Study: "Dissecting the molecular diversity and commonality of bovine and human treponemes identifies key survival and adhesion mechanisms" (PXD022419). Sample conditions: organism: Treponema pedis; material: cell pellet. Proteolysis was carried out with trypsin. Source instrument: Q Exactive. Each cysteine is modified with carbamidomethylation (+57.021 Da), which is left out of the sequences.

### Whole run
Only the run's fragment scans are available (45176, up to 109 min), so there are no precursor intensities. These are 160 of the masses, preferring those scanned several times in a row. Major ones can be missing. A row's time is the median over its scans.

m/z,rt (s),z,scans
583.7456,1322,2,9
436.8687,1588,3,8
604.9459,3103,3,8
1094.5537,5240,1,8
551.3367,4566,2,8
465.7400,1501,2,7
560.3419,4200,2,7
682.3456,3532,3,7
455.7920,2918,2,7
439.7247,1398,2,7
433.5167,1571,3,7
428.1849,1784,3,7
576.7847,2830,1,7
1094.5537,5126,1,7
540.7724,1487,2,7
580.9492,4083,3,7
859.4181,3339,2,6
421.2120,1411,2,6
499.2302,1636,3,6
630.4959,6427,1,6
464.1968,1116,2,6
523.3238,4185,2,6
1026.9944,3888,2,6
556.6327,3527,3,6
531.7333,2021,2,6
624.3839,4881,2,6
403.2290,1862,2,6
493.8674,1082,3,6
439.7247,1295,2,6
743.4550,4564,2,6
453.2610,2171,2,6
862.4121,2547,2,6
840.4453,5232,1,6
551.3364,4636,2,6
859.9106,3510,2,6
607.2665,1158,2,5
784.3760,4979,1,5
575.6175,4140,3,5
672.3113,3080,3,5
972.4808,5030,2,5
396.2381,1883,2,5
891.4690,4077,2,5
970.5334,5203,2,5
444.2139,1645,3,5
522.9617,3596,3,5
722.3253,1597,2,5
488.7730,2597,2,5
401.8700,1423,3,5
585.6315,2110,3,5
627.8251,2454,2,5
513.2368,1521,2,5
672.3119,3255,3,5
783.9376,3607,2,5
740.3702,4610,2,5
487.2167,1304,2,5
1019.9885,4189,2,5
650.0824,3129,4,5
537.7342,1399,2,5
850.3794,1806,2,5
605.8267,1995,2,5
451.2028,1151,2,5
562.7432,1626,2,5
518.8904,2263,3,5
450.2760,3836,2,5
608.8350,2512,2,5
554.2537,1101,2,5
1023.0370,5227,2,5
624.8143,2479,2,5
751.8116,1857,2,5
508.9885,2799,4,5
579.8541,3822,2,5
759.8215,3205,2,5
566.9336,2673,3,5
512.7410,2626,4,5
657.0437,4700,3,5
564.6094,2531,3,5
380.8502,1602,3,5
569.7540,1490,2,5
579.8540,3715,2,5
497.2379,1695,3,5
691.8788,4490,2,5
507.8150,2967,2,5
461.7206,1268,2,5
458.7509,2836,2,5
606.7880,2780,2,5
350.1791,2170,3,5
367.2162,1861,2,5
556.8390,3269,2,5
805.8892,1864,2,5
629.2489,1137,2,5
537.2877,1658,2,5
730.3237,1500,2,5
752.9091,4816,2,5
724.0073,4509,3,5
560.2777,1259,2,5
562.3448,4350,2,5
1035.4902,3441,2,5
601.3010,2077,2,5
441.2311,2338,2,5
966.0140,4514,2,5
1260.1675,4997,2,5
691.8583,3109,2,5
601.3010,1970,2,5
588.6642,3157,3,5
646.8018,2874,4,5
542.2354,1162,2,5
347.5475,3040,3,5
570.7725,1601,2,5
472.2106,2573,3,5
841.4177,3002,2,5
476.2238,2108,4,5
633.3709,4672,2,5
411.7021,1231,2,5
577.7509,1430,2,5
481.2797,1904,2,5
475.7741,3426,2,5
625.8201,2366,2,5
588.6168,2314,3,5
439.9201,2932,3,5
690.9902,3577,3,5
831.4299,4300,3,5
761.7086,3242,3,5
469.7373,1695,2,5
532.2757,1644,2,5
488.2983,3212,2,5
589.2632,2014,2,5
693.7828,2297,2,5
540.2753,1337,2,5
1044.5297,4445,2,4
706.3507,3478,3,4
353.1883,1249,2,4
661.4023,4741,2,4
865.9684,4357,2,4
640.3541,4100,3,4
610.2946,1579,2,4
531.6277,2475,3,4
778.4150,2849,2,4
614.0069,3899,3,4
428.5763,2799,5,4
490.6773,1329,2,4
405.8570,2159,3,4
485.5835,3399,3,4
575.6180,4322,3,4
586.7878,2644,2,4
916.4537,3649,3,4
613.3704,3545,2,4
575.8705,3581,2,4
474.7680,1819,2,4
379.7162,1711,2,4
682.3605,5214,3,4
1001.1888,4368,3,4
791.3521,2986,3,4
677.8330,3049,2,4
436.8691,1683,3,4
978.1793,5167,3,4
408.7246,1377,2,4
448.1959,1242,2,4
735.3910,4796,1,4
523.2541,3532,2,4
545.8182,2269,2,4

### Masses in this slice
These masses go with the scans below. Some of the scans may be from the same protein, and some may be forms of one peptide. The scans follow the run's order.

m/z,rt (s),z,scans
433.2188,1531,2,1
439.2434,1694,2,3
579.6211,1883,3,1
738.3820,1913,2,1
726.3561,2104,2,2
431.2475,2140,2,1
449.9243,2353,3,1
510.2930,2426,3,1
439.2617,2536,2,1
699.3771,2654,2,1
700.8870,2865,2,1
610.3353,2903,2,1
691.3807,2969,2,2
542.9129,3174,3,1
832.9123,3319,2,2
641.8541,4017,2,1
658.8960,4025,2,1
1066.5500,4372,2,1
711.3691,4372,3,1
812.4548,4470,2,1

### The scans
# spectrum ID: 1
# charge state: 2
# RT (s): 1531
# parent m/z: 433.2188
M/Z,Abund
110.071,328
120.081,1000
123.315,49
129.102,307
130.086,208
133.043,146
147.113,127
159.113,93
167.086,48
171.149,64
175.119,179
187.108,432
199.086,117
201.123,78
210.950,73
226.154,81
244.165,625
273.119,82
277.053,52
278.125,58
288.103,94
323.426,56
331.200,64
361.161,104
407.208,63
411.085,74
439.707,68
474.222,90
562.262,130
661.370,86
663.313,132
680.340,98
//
Plausible peptides: none found

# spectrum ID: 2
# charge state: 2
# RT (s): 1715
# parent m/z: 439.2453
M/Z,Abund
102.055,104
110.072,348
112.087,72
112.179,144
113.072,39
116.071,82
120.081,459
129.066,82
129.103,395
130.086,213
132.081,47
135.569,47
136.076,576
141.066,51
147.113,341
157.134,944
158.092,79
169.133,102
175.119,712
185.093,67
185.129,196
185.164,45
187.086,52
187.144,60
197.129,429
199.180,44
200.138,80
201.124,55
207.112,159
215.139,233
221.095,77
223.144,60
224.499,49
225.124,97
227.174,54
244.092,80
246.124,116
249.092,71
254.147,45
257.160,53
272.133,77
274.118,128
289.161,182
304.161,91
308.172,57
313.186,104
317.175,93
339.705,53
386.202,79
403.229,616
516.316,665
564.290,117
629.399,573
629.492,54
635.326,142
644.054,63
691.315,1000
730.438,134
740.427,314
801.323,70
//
Plausible peptides:
* M[Oxidation]TLIVER, 99%
Peak identities: 175.119 -> y1 | 516.316 -> y4 | 403.229 -> y3 | 629.399 -> y5 | 730.438 -> y6 | 102.055 -> E immonium | 304.161 -> y2 | 158.092 -> y1-NH3 | 386.202 -> y3-NH3 | 221.095 -> a2 | 112.087 -> R-NH3 immonium | 249.092 -> b2 | 185.093 -> b2-CH4SO

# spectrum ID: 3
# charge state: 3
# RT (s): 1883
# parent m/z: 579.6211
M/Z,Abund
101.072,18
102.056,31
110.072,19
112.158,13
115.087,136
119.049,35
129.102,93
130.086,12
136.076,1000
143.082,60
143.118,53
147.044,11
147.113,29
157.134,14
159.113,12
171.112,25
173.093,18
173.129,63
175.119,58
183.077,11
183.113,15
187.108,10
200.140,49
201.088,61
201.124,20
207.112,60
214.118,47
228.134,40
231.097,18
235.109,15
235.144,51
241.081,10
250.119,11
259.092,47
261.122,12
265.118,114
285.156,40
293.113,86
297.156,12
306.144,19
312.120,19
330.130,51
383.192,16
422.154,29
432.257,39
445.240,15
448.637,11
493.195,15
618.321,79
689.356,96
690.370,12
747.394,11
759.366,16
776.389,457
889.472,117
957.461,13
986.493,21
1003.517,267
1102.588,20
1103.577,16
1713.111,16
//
Plausible peptides:
* AAYEEAVNISAGEKER, 99%
Peak identities: 136.076 -> Y immonium | 776.389 -> y7 | 1003.517 -> y9 | 115.087 -> a2 | 889.472 -> y8 | 265.118 -> internal YE-CO | 689.356 -> y6 | 293.113 -> internal YE | 618.321 -> y5 | 173.129 -> internal IS-CO | 201.088 -> internal EA | 207.112 -> internal AY-CO | 143.082 -> b2 | 175.119 -> y1 | 143.118 -> internal AV-CO | 330.130 -> internal EEA | 200.140 -> internal NI-CO | 214.118 -> internal VN | 259.092 -> internal EE | 285.156 -> internal AVN | 228.134 -> internal NI | 432.257 -> y3 | 102.056 -> E immonium | 422.154 -> internal YEE | 171.112 -> internal AV | 986.493 -> y9-NH3 | 1102.588 -> y10 | 201.124 -> internal IS | 306.144 -> b3 | 312.120 -> internal EEA-H2O | 173.093 -> internal EA-CO | 231.097 -> internal EE-CO | 759.366 -> y7-NH3 | 445.240 -> y8 2+ | 493.195 -> internal AYEE | 183.113 -> internal IS-H2O | 235.109 -> internal AY | 183.077 -> internal EA-H2O | 241.081 -> internal EE-H2O

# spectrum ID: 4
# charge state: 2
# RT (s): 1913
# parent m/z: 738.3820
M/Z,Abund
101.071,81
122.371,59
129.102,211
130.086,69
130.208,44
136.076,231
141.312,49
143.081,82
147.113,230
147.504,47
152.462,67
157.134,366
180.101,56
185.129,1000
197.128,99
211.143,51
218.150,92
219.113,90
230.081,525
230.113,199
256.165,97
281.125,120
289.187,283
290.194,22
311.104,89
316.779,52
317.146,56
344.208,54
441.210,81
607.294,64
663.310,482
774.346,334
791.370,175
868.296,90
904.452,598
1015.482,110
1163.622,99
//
Plausible peptides:
* IAASTQLQGGMEAAK, 99%
Peak identities: 185.129 -> b2 | 904.452 -> y9 | 663.310 -> y7 | 157.134 -> a2 | 774.346 -> y8-NH3 | 289.187 -> y3 | 147.113 -> y1 | 129.102 -> y1-H2O | 230.113 -> internal TQ | 791.370 -> y8 | 1015.482 -> y10-NH3 | 256.165 -> b3 | 218.150 -> y2 | 143.081 -> internal AA | 101.071 -> Q immonium | 130.086 -> y1-NH3 | 317.146 -> internal STQ

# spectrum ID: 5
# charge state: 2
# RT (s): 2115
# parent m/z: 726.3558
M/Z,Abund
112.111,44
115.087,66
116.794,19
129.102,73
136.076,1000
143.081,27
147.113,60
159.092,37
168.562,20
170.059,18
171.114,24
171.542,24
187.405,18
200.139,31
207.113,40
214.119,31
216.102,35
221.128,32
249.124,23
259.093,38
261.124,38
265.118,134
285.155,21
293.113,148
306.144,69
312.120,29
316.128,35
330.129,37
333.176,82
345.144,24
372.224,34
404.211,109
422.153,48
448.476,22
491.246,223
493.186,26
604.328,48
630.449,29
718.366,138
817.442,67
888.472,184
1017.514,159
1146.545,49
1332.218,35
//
Compared with scan 3, this peptide measures about 285.14 Da lighter. Recurring here: that scan's b2 and b3. Moved by the same mass: scan 3's y3 to 147.113 (y1 here), y5 to 333.176 (y3 here), y6 to 404.211 (y4 here), y7 to 491.246 (y5 here), y8 to 604.328 (y6 here).
Plausible peptides:
* AAYEEAVNISAGEK, 99%
Peak identities: 136.076 -> Y immonium | 491.246 -> y5 | 888.472 -> y9 | 1017.514 -> y10 | 293.113 -> internal YE | 718.366 -> y7 | 265.118 -> internal YE-CO | 404.211 -> y4 | 333.176 -> y3 | 129.102 -> y1-H2O | 306.144 -> b3 | 817.442 -> y8 | 115.087 -> a2 | 147.113 -> y1 | 1146.545 -> y11 | 604.328 -> y6 | 422.153 -> internal YEE | 259.093 -> internal EE | 330.129 -> internal EEA | 214.119 -> internal VN | 312.120 -> internal EEA-H2O | 143.081 -> b2 | 171.114 -> internal AV | 285.155 -> internal AVN

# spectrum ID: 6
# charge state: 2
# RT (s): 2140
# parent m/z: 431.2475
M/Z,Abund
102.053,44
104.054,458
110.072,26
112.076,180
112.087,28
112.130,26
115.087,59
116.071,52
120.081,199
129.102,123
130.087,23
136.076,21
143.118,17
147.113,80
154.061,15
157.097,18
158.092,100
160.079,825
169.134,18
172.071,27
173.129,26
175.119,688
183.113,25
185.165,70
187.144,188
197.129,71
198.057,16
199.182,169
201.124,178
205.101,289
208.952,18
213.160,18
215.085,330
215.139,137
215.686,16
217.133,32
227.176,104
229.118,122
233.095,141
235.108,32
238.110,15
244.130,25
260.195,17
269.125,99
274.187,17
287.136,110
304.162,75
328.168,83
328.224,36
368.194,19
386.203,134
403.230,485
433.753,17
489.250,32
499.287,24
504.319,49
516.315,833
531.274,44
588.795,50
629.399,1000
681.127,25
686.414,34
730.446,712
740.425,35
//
Relative to scan 2, the neutral mass is about 16.00 Da lighter. Recurring here: that scan's y1, y2, y3, y4, y5 and y6. Shifted by that mass: scan 2's b2 to 233.095.
Plausible peptides:
* MTLIVER, 99%
Peak identities: 629.399 -> y5 | 516.315 -> y4 | 730.446 -> y6 | 175.119 -> y1 | 403.230 -> y3 | 104.054 -> M immonium | 215.085 -> b2-H2O | 205.101 -> a2 | 187.144 -> internal TL-CO | 201.124 -> internal VE-CO | 199.182 -> internal LI-CO | 233.095 -> b2 | 215.139 -> internal TL | 386.203 -> y3-NH3 | 229.118 -> internal VE | 287.136 -> y2-NH3 | 227.176 -> internal LI | 158.092 -> y1-NH3 | 328.168 -> b3-H2O | 304.162 -> y2 | 197.129 -> internal TL-H2O | 185.165 -> internal IV-CO | 102.053 -> E immonium | 328.224 -> internal TLI | 112.087 -> R-NH3 immonium | 499.287 -> y4-NH3 | 213.160 -> internal IV

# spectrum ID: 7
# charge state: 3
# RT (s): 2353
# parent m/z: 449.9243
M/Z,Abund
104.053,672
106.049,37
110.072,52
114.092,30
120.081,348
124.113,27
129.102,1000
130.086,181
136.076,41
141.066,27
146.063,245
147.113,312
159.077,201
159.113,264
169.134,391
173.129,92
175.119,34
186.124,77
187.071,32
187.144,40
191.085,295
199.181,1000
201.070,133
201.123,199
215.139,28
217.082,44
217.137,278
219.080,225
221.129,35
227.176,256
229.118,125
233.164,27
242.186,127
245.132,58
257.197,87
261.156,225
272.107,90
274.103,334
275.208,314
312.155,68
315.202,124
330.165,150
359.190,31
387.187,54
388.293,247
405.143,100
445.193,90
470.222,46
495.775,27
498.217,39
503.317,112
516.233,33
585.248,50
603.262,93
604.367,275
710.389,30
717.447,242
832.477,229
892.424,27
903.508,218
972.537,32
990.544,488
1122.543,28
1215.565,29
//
Plausible peptides:
* IIMSADLTDIKK, 99%
Peak identities: 199.181 -> a2 | 129.102 -> y1-H2O | 104.053 -> M immonium | 990.544 -> y9 | 274.103 -> internal SAD | 275.208 -> y2 | 147.113 -> y1 | 191.085 -> internal MS-CO | 217.137 -> internal IM-CO | 604.367 -> y5 | 227.176 -> b2 | 388.293 -> y3 | 717.447 -> y6 | 832.477 -> y7 | 219.080 -> internal MS | 903.508 -> y8 | 159.077 -> internal SA | 201.123 -> internal DL-CO | 130.086 -> y1-NH3 | 330.165 -> internal DLT | 201.070 -> internal MS-H2O | 242.186 -> internal IK | 229.118 -> internal DL | 503.317 -> y4 | 405.143 -> internal MSAD | 445.193 -> internal DLTD | 257.197 -> y2-H2O | 312.155 -> internal DLT-H2O | 245.132 -> internal IM | 387.187 -> internal SADL | 217.082 -> internal TD | 187.144 -> internal LT-CO | 187.071 -> internal AD | 972.537 -> y9-H2O | 215.139 -> internal LT | 141.066 -> internal SA-H2O | 495.775 -> y9 2+

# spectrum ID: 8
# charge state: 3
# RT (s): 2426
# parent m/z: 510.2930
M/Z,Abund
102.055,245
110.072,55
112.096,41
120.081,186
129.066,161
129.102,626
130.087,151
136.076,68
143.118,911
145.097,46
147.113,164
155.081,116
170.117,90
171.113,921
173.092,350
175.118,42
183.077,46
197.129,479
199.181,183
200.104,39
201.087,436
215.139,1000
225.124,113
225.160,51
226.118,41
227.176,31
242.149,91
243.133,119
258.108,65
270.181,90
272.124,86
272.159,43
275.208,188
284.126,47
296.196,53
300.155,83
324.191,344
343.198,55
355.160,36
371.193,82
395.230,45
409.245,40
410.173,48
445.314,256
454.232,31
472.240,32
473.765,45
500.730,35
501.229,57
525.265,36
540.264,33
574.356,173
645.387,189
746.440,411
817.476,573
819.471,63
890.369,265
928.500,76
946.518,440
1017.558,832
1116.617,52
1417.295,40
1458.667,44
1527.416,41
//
Plausible peptides:
* EIVAVAEATAEGIKK, 99%
Peak identities: 215.139 -> a2 | 171.113 -> internal VA | 143.118 -> internal VA-CO | 1017.558 -> y10 | 129.102 -> y1-H2O | 817.476 -> y8 | 946.518 -> y9 | 201.087 -> internal AE | 746.440 -> y7 | 173.092 -> internal AT | 324.191 -> b3-H2O | 445.314 -> y4 | 102.055 -> a1 | 645.387 -> y6 | 275.208 -> y2 | 574.356 -> y5 | 147.113 -> y1 | 130.087 -> y1-NH3 | 243.133 -> b2 | 155.081 -> internal AT-H2O | 225.124 -> b2-H2O | 242.149 -> internal AVA | 270.181 -> internal VAV | 272.124 -> internal AEA | 300.155 -> internal VAE | 371.193 -> internal AVAE | 928.500 -> y9-H2O | 258.108 -> internal AEG | 1116.617 -> y11 | 145.097 -> internal AT-CO | 183.077 -> internal AE-H2O | 473.765 -> y9 2+ | 395.230 -> b4-H2O | 409.245 -> y8 2+

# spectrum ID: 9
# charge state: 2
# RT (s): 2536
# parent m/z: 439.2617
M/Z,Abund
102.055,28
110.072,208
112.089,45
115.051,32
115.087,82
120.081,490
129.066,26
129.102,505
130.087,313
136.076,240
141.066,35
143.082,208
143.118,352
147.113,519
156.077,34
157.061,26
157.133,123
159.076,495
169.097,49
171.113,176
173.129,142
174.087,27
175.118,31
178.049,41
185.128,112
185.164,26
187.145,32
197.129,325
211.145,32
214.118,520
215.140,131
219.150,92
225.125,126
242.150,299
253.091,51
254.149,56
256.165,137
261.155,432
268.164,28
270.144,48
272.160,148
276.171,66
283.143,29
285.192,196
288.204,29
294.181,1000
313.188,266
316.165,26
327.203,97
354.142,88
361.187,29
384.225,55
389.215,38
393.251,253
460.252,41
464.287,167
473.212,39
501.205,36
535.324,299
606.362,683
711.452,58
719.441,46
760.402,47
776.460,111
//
Plausible peptides:
* TGLAAAVFK, 99%
Peak identities: 294.181 -> y2 | 606.362 -> y6 | 214.118 -> internal AAA | 147.113 -> y1 | 129.102 -> y1-H2O | 159.076 -> b2 | 120.081 -> F immonium | 143.118 -> internal GL-CO | 130.087 -> y1-NH3 | 535.324 -> y5 | 242.150 -> internal GLA | 313.188 -> internal GLAA | 393.251 -> y3 | 143.082 -> internal AA | 171.113 -> internal GL | 464.287 -> y4 | 272.160 -> b3 | 256.165 -> internal LAA | 157.133 -> internal LA-CO | 185.128 -> internal LA | 776.460 -> y8 | 327.203 -> internal LAAA | 115.087 -> internal AA-CO | 276.171 -> y2-H2O | 254.149 -> b3-H2O | 719.441 -> y7 | 389.215 -> internal AAVF | 141.066 -> b2-H2O | 268.164 -> y5 2+

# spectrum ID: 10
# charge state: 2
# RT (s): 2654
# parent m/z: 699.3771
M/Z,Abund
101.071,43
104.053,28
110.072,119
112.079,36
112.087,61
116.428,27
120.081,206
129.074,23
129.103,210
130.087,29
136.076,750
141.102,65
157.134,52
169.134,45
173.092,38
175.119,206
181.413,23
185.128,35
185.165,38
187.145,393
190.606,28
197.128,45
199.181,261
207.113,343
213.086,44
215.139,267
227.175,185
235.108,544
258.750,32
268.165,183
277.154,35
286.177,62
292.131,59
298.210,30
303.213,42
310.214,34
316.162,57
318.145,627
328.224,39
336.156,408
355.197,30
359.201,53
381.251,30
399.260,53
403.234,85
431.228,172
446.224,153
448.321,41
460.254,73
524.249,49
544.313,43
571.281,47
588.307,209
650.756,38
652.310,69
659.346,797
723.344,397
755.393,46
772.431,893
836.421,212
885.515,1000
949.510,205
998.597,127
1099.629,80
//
Plausible peptides:
* YATILLAQTTM[Oxidation]R, 99%
Peak identities: 885.515 -> y8-CH4SO | 772.431 -> y7-CH4SO | 659.346 -> y6-CH4SO | 136.076 -> Y immonium | 318.145 -> b3-H2O | 235.108 -> b2 | 336.156 -> b3 | 723.344 -> y6 | 207.113 -> a2 | 836.421 -> y7 | 588.307 -> y5-CH4SO | 175.119 -> y1 | 949.510 -> y8 | 268.165 -> internal ATI-H2O | 431.228 -> b4-H2O | 998.597 -> y9-CH4SO | 460.254 -> y4-CH4SO | 652.310 -> y5 | 286.177 -> internal ATI | 112.087 -> R-NH3 immonium | 359.201 -> y3-CH4SO | 399.260 -> internal ATIL | 524.249 -> y4 | 101.071 -> Q immonium | 544.313 -> b5-H2O | 328.224 -> internal TIL | 310.214 -> internal TIL-H2O | 298.210 -> internal LLA | 104.053 -> M immonium

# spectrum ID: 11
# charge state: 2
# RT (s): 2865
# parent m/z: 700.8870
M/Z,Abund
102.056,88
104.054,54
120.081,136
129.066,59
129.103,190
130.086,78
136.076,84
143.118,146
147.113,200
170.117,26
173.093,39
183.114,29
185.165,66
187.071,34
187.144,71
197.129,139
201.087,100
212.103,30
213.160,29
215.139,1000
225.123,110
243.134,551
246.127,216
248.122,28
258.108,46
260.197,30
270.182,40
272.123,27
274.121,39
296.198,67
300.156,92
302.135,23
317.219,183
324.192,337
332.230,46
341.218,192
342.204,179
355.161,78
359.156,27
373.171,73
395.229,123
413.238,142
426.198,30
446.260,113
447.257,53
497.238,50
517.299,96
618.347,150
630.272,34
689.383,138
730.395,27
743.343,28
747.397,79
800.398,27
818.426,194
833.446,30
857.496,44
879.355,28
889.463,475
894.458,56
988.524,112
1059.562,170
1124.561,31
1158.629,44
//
Against scan 8, the neutral mass is about 128.10 Da lighter. Recurring here: that scan's b2 and y1. Moved by the same mass: that scan's y4 to 317.219 (y3 here), y5 to 446.260 (y4 here), y6 to 517.299 (y5 here), y7 to 618.347 (y6 here), y8 to 689.383 (y7 here).
Plausible peptides:
* EIVAVAEATAEGIK, 99%
Peak identities: 215.139 -> a2 | 243.134 -> b2 | 889.463 -> y9 | 324.192 -> b3-H2O | 147.113 -> y1 | 818.426 -> y8 | 341.218 -> internal VAVA | 129.103 -> y1-H2O | 317.219 -> y3 | 342.204 -> b3 | 1059.562 -> y11 | 618.347 -> y6 | 413.238 -> b4 | 689.383 -> y7 | 395.229 -> b4-H2O | 446.260 -> y4 | 988.524 -> y10 | 225.123 -> b2-H2O | 201.087 -> internal AE | 517.299 -> y5 | 300.156 -> internal VAE | 102.056 -> a1 | 130.086 -> y1-NH3 | 373.171 -> internal AEAT | 185.165 -> internal IV-CO | 258.108 -> internal AEG | 1158.629 -> y12 | 270.182 -> internal VAV | 173.093 -> internal AT | 187.071 -> internal EG | 260.197 -> y2 | 213.160 -> internal IV | 359.156 -> internal TAEG | 272.123 -> internal AEA | 302.135 -> internal EAT

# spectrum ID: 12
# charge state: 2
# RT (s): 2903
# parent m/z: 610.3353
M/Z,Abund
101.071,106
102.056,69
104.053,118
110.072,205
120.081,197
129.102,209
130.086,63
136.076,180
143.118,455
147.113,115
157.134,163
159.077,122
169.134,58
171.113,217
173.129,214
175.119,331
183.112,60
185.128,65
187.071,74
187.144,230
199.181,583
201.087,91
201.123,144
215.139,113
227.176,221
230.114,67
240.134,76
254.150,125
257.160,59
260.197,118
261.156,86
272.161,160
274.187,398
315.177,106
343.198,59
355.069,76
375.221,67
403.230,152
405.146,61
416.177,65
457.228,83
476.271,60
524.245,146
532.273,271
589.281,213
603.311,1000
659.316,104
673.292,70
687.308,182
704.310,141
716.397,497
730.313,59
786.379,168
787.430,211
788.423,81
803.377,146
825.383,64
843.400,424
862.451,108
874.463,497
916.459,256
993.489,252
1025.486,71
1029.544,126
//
Compared with scan 7, this peptide measures about 128.10 Da lighter. The peaks in common include scan 7's b2 and y1. Shifted by that mass: that scan's y3 to 260.197 (y2 here), y4 to 375.221 (y3 here), y5 to 476.271 (y4 here), y9 to 862.451 (y8 here).
Plausible peptides:
* IIMSADLTDIK, 99%
Peak identities: 199.181 -> a2 | 993.489 -> y9 | 227.176 -> b2 | 129.102 -> y1-H2O | 104.053 -> M immonium | 260.197 -> y2 | 147.113 -> y1 | 862.451 -> y8 | 375.221 -> y3 | 130.086 -> y1-NH3 | 476.271 -> y4
Likely co-fragmented peptide: IEGHSYVGISAIAEEVR (3+), giving 175.119 -> y1 | 274.187 -> y2 | 403.230 -> y3 | 524.245 -> b5 | 532.273 -> y4 | 603.311 -> y5 | 687.308 -> b6 | 716.397 -> y6 | 786.379 -> b7 | 787.430 -> y7 | 843.400 -> b8 | 874.463 -> y8

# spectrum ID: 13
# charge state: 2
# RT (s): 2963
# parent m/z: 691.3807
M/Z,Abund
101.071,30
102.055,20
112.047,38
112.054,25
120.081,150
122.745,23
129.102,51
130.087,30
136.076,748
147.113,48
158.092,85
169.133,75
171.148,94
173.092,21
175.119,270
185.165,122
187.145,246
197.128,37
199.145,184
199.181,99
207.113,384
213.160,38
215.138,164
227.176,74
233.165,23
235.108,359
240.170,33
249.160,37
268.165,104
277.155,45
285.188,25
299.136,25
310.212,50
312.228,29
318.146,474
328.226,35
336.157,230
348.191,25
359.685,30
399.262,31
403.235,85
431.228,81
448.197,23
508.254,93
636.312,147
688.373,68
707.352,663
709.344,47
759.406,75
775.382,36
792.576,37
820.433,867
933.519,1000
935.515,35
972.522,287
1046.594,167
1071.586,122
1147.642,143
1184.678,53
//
Compared with scan 10, this peptide measures about 15.99 Da lighter. Shared peaks include that scan's b2, b3 and y1. Moved by the same mass: that scan's y4 to 508.254, y5 to 636.312, y6 to 707.352, y7 to 820.433, y8 to 933.519.
Plausible peptides:
* YATILLAQTTMR, 99%
Peak identities: 933.519 -> y8 | 820.433 -> y7 | 136.076 -> Y immonium | 707.352 -> y6 | 318.146 -> b3-H2O | 207.113 -> a2 | 235.108 -> b2 | 175.119 -> y1 | 187.145 -> internal TI-CO | 336.157 -> b3 | 1046.594 -> y9 | 215.138 -> internal TI | 636.312 -> y5 | 1147.642 -> y10 | 199.181 -> internal IL-CO | 508.254 -> y4 | 158.092 -> y1-NH3 | 431.228 -> b4-H2O | 227.176 -> internal IL | 197.128 -> internal TI-H2O | 399.262 -> internal ATIL | 101.071 -> Q immonium | 173.092 -> internal AT

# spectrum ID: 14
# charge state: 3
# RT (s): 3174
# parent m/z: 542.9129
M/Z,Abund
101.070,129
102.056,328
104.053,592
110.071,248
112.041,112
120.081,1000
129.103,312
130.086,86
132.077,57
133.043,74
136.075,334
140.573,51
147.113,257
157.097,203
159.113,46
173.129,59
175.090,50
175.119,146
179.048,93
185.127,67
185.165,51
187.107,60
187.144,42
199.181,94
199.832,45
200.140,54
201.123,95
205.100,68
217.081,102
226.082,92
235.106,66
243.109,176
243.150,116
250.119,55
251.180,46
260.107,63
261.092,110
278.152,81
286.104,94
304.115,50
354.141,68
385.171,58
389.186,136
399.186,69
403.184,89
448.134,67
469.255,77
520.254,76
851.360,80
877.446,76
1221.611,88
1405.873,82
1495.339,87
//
Plausible peptides:
* VSESIMEAMENQMK, 90%
Peak identities: 104.053 -> M immonium | 102.056 -> E immonium | 129.103 -> y1-H2O | 147.113 -> y1 | 389.186 -> y3-NH3 | 101.070 -> Q immonium | 286.104 -> internal SES-H2O | 403.184 -> b4 | 130.086 -> y1-NH3 | 278.152 -> y2 | 851.360 -> y7 | 520.254 -> y4 | 187.107 -> b2 | 385.171 -> b4-H2O | 304.115 -> internal SES | 159.113 -> a2

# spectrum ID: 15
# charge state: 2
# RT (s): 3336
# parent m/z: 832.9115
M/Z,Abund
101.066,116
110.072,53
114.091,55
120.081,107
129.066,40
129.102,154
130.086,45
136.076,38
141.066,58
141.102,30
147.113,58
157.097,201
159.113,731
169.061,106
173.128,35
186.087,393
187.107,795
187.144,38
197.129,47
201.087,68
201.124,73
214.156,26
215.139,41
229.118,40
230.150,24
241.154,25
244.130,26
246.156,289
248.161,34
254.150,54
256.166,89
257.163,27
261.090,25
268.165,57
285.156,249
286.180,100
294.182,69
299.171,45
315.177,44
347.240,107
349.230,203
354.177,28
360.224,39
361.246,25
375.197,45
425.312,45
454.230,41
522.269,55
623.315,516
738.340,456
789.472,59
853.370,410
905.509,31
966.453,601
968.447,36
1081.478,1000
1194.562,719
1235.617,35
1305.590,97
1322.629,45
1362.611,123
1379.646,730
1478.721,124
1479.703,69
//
Plausible peptides:
* SVVGQLDLDDTFEAR, 99%
Peak identities: 1081.478 -> y9 | 187.107 -> b2 | 159.113 -> a2 | 1379.646 -> y12 | 1194.562 -> y10 | 966.453 -> y8 | 623.315 -> y5 | 738.340 -> y6 | 853.370 -> y7 | 186.087 -> internal GQ | 246.156 -> y2 | 285.156 -> internal VGQ | 157.097 -> internal VG | 129.102 -> internal VG-CO | 1478.721 -> y13 | 1362.611 -> y12-NH3 | 120.081 -> F immonium | 286.180 -> b3 | 1305.590 -> y11-NH3 | 256.166 -> internal VVG | 201.124 -> internal LD-CO | 201.087 -> internal EA | 268.165 -> b3-H2O | 522.269 -> y4 | 375.197 -> y3 | 299.171 -> internal GQL | 1322.629 -> y11 | 454.230 -> b5-NH3 | 229.118 -> internal LD

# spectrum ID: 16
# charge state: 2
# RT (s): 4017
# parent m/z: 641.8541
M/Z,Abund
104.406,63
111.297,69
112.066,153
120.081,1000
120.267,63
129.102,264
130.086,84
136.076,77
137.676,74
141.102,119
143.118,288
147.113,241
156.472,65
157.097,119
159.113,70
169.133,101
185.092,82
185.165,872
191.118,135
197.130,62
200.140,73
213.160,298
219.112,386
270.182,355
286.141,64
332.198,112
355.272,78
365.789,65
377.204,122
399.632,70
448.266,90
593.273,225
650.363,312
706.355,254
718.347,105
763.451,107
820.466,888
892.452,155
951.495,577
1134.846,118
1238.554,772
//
Plausible peptides:
* FAIMGLGTFGIR, 90%
Peak identities: 120.081 -> F immonium | 820.466 -> y8 | 951.495 -> y9 | 219.112 -> b2 | 650.363 -> y6 | 191.118 -> a2 | 332.198 -> b3 | 763.451 -> y7

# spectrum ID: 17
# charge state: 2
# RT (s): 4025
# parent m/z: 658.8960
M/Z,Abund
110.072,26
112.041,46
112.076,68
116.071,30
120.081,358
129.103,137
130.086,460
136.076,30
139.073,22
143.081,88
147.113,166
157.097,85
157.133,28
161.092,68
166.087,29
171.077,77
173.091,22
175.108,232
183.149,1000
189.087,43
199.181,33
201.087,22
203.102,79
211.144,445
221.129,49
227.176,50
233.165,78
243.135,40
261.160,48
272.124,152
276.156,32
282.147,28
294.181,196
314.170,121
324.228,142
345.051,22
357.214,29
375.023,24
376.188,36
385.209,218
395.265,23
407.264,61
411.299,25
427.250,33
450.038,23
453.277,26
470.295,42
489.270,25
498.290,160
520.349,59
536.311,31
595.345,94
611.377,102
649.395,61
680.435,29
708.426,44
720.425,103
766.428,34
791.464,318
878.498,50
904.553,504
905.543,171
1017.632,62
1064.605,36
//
Plausible peptides:
* TTPILAAELLFK, 99%
Peak identities: 904.553 -> y8 | 130.086 -> y1-NH3 | 120.081 -> F immonium | 791.464 -> y7 | 175.108 -> a2 | 385.209 -> internal LAAE | 294.181 -> y2 | 147.113 -> y1 | 272.124 -> internal AAE | 324.228 -> internal PIL | 129.103 -> y1-H2O | 314.170 -> internal AEL | 720.425 -> y6 | 595.345 -> internal PILAAE | 203.102 -> b2 | 1017.632 -> y9 | 407.264 -> y3 | 649.395 -> y5 | 520.349 -> y4 | 282.147 -> b3-H2O | 395.265 -> internal PILA

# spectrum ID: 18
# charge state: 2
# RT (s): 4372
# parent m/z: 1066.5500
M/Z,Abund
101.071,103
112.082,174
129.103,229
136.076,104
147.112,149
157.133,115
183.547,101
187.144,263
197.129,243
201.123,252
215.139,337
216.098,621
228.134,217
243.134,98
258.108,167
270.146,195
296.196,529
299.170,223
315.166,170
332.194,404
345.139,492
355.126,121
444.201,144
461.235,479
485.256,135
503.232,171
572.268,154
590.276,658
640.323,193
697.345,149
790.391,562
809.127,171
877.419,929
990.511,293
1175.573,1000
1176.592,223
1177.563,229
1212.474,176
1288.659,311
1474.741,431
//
Plausible peptides:
* LTVSQEWINALSSIEENAK, 99%
Peak identities: 1175.573 -> y11 | 877.419 -> y8 | 590.276 -> y5 | 216.098 -> internal SQ | 790.391 -> y7 | 296.196 -> b3-H2O | 345.139 -> internal SQE | 461.235 -> y4 | 1474.741 -> y13 | 332.194 -> y3 | 215.139 -> b2 | 1288.659 -> y12 | 990.511 -> y9 | 187.144 -> a2 | 201.123 -> y2-NH3 | 197.129 -> b2-H2O | 129.103 -> y1-H2O | 299.170 -> internal INA | 228.134 -> internal IN | 640.323 -> b6-H2O | 315.166 -> y3-NH3 | 258.108 -> internal QE | 572.268 -> y5-H2O | 147.112 -> y1 | 444.201 -> y4-NH3 | 101.071 -> Q immonium | 243.134 -> internal IE

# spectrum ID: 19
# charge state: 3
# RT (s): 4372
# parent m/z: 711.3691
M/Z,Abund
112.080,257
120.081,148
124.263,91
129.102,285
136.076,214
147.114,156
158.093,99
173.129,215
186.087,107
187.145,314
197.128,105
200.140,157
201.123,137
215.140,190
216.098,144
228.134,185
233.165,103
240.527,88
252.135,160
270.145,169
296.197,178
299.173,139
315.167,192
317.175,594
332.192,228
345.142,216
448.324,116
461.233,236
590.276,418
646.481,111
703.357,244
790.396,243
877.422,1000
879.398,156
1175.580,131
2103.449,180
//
Same neutral mass as scan 18, at another charge and at about the same time. Recurring here: that scan's b2, y1, y3, y4, y5, y7, y8 and y11.
Plausible peptides:
* LTVSQEWINALSSIEENAK, 99%
Peak identities: 877.422 -> y8 | 590.276 -> y5 | 187.145 -> a2 | 129.102 -> y1-H2O | 703.357 -> y6 | 790.396 -> y7 | 461.233 -> y4 | 332.192 -> y3 | 345.142 -> internal SQE | 315.167 -> y3-NH3 | 215.140 -> b2 | 228.134 -> internal IN | 296.197 -> b3-H2O | 200.140 -> y2-H2O | 147.114 -> y1 | 216.098 -> internal SQ | 299.173 -> internal INA | 201.123 -> y2-NH3 | 1175.580 -> y11 | 186.087 -> internal NA | 197.128 -> b2-H2O | 158.093 -> internal NA-CO

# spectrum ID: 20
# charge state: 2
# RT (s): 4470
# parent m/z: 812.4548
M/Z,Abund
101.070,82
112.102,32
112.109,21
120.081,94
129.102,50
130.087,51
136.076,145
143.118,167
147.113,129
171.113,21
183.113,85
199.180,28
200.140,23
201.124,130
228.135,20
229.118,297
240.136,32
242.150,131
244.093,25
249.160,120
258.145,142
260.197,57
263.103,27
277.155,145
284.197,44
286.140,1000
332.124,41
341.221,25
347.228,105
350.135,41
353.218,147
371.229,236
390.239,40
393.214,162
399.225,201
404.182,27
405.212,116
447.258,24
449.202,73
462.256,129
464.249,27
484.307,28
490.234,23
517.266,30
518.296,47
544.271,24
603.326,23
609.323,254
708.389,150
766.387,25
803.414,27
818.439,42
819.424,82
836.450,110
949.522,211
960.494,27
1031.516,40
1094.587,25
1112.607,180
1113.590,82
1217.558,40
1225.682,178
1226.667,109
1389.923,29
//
Plausible peptides:
* IDGILYLQVFDSIK, 99%
Peak identities: 286.140 -> b3 | 229.118 -> b2 | 609.323 -> y5 | 371.229 -> a4 | 399.225 -> b4 | 1112.607 -> y9 | 1225.682 -> y10 | 143.118 -> internal GI-CO | 708.389 -> y6 | 136.076 -> Y immonium | 277.155 -> internal LY | 258.145 -> a3 | 242.150 -> internal LQ | 201.124 -> a2 | 147.113 -> y1 | 462.256 -> y4 | 249.160 -> internal LY-CO | 405.212 -> internal YLQ | 836.450 -> y7 | 347.228 -> y3 | 120.081 -> F immonium | 101.070 -> Q immonium | 819.424 -> y7-NH3 | 449.202 -> internal VFDS | 260.197 -> y2 | 130.087 -> y1-NH3 | 129.102 -> y1-H2O | 518.296 -> internal LYLQ | 284.197 -> internal GIL | 818.439 -> y7-H2O | 350.135 -> internal FDS | 332.124 -> internal FDS-H2O | 390.239 -> internal ILY | 263.103 -> internal FD | 1094.587 -> y9-H2O | 447.258 -> internal GILY | 200.140 -> internal QV-CO | 171.113 -> internal GI | 228.135 -> internal QV

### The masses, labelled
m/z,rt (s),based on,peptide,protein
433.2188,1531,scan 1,no label,-
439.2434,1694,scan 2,M[Oxidation]TLIVER,Band 7 protein (S6A861)
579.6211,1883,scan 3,AAYEEAVNISAGEKER,Band 7 protein (S6A861)
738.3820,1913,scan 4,IAASTQLQGGMEAAK,Band 7 protein (S6A861)
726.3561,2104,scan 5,AAYEEAVNISAGEK,Band 7 protein (S6A861)
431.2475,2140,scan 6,MTLIVER,Band 7 protein (S6A861)
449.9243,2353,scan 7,IIMSADLTDIKK,Band 7 protein (S6A861)
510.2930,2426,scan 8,EIVAVAEATAEGIKK,Band 7 protein (S6A861)
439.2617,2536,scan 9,TGLAAAVFK,TrkA family protein (S5ZRT6)
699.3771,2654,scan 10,YATILLAQTTM[Oxidation]R,Band 7 protein (S6A861)
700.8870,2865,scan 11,EIVAVAEATAEGIK,Band 7 protein (S6A861)
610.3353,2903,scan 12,IIMSADLTDIK,Band 7 protein (S6A861)
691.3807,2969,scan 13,YATILLAQTTMR,Band 7 protein (S6A861)
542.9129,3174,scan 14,VSESIMEAMENQMK,Band 7 protein (S6A861)
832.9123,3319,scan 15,SVVGQLDLDDTFEAR,Band 7 protein (S6A861)
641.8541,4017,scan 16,FAIMGLGTFGIR,TrkA family protein (S5ZRT6)
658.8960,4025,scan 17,TTPILAAELLFK,TrkA family protein (S5ZRT6)
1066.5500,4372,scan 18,LTVSQEWINALSSIEENAK,Band 7 protein (S6A861)
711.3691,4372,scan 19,LTVSQEWINALSSIEENAK,Band 7 protein (S6A861)
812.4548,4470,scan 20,IDGILYLQVFDSIK,Band 7 protein (S6A861)

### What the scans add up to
- Scans 2, 3, 4, 5, 6, 7, 8, 10, 11, 12, 13, 14, 15, 18, 19 and 20: 13 peptides of Band 7 protein (TPE_0773, S6A861, Treponema pedis). These scans cover residues 18-24, 74-87, 97-123, 155-168, 193-208 and 219-279 of its 290 residues.
- Scans 9, 16 and 17: 3 peptides of TrkA family protein (TPE_0264, S5ZRT6, Treponema pedis). These scans cover residues 4-15, 127-138 and 223-231 of its 237 residues.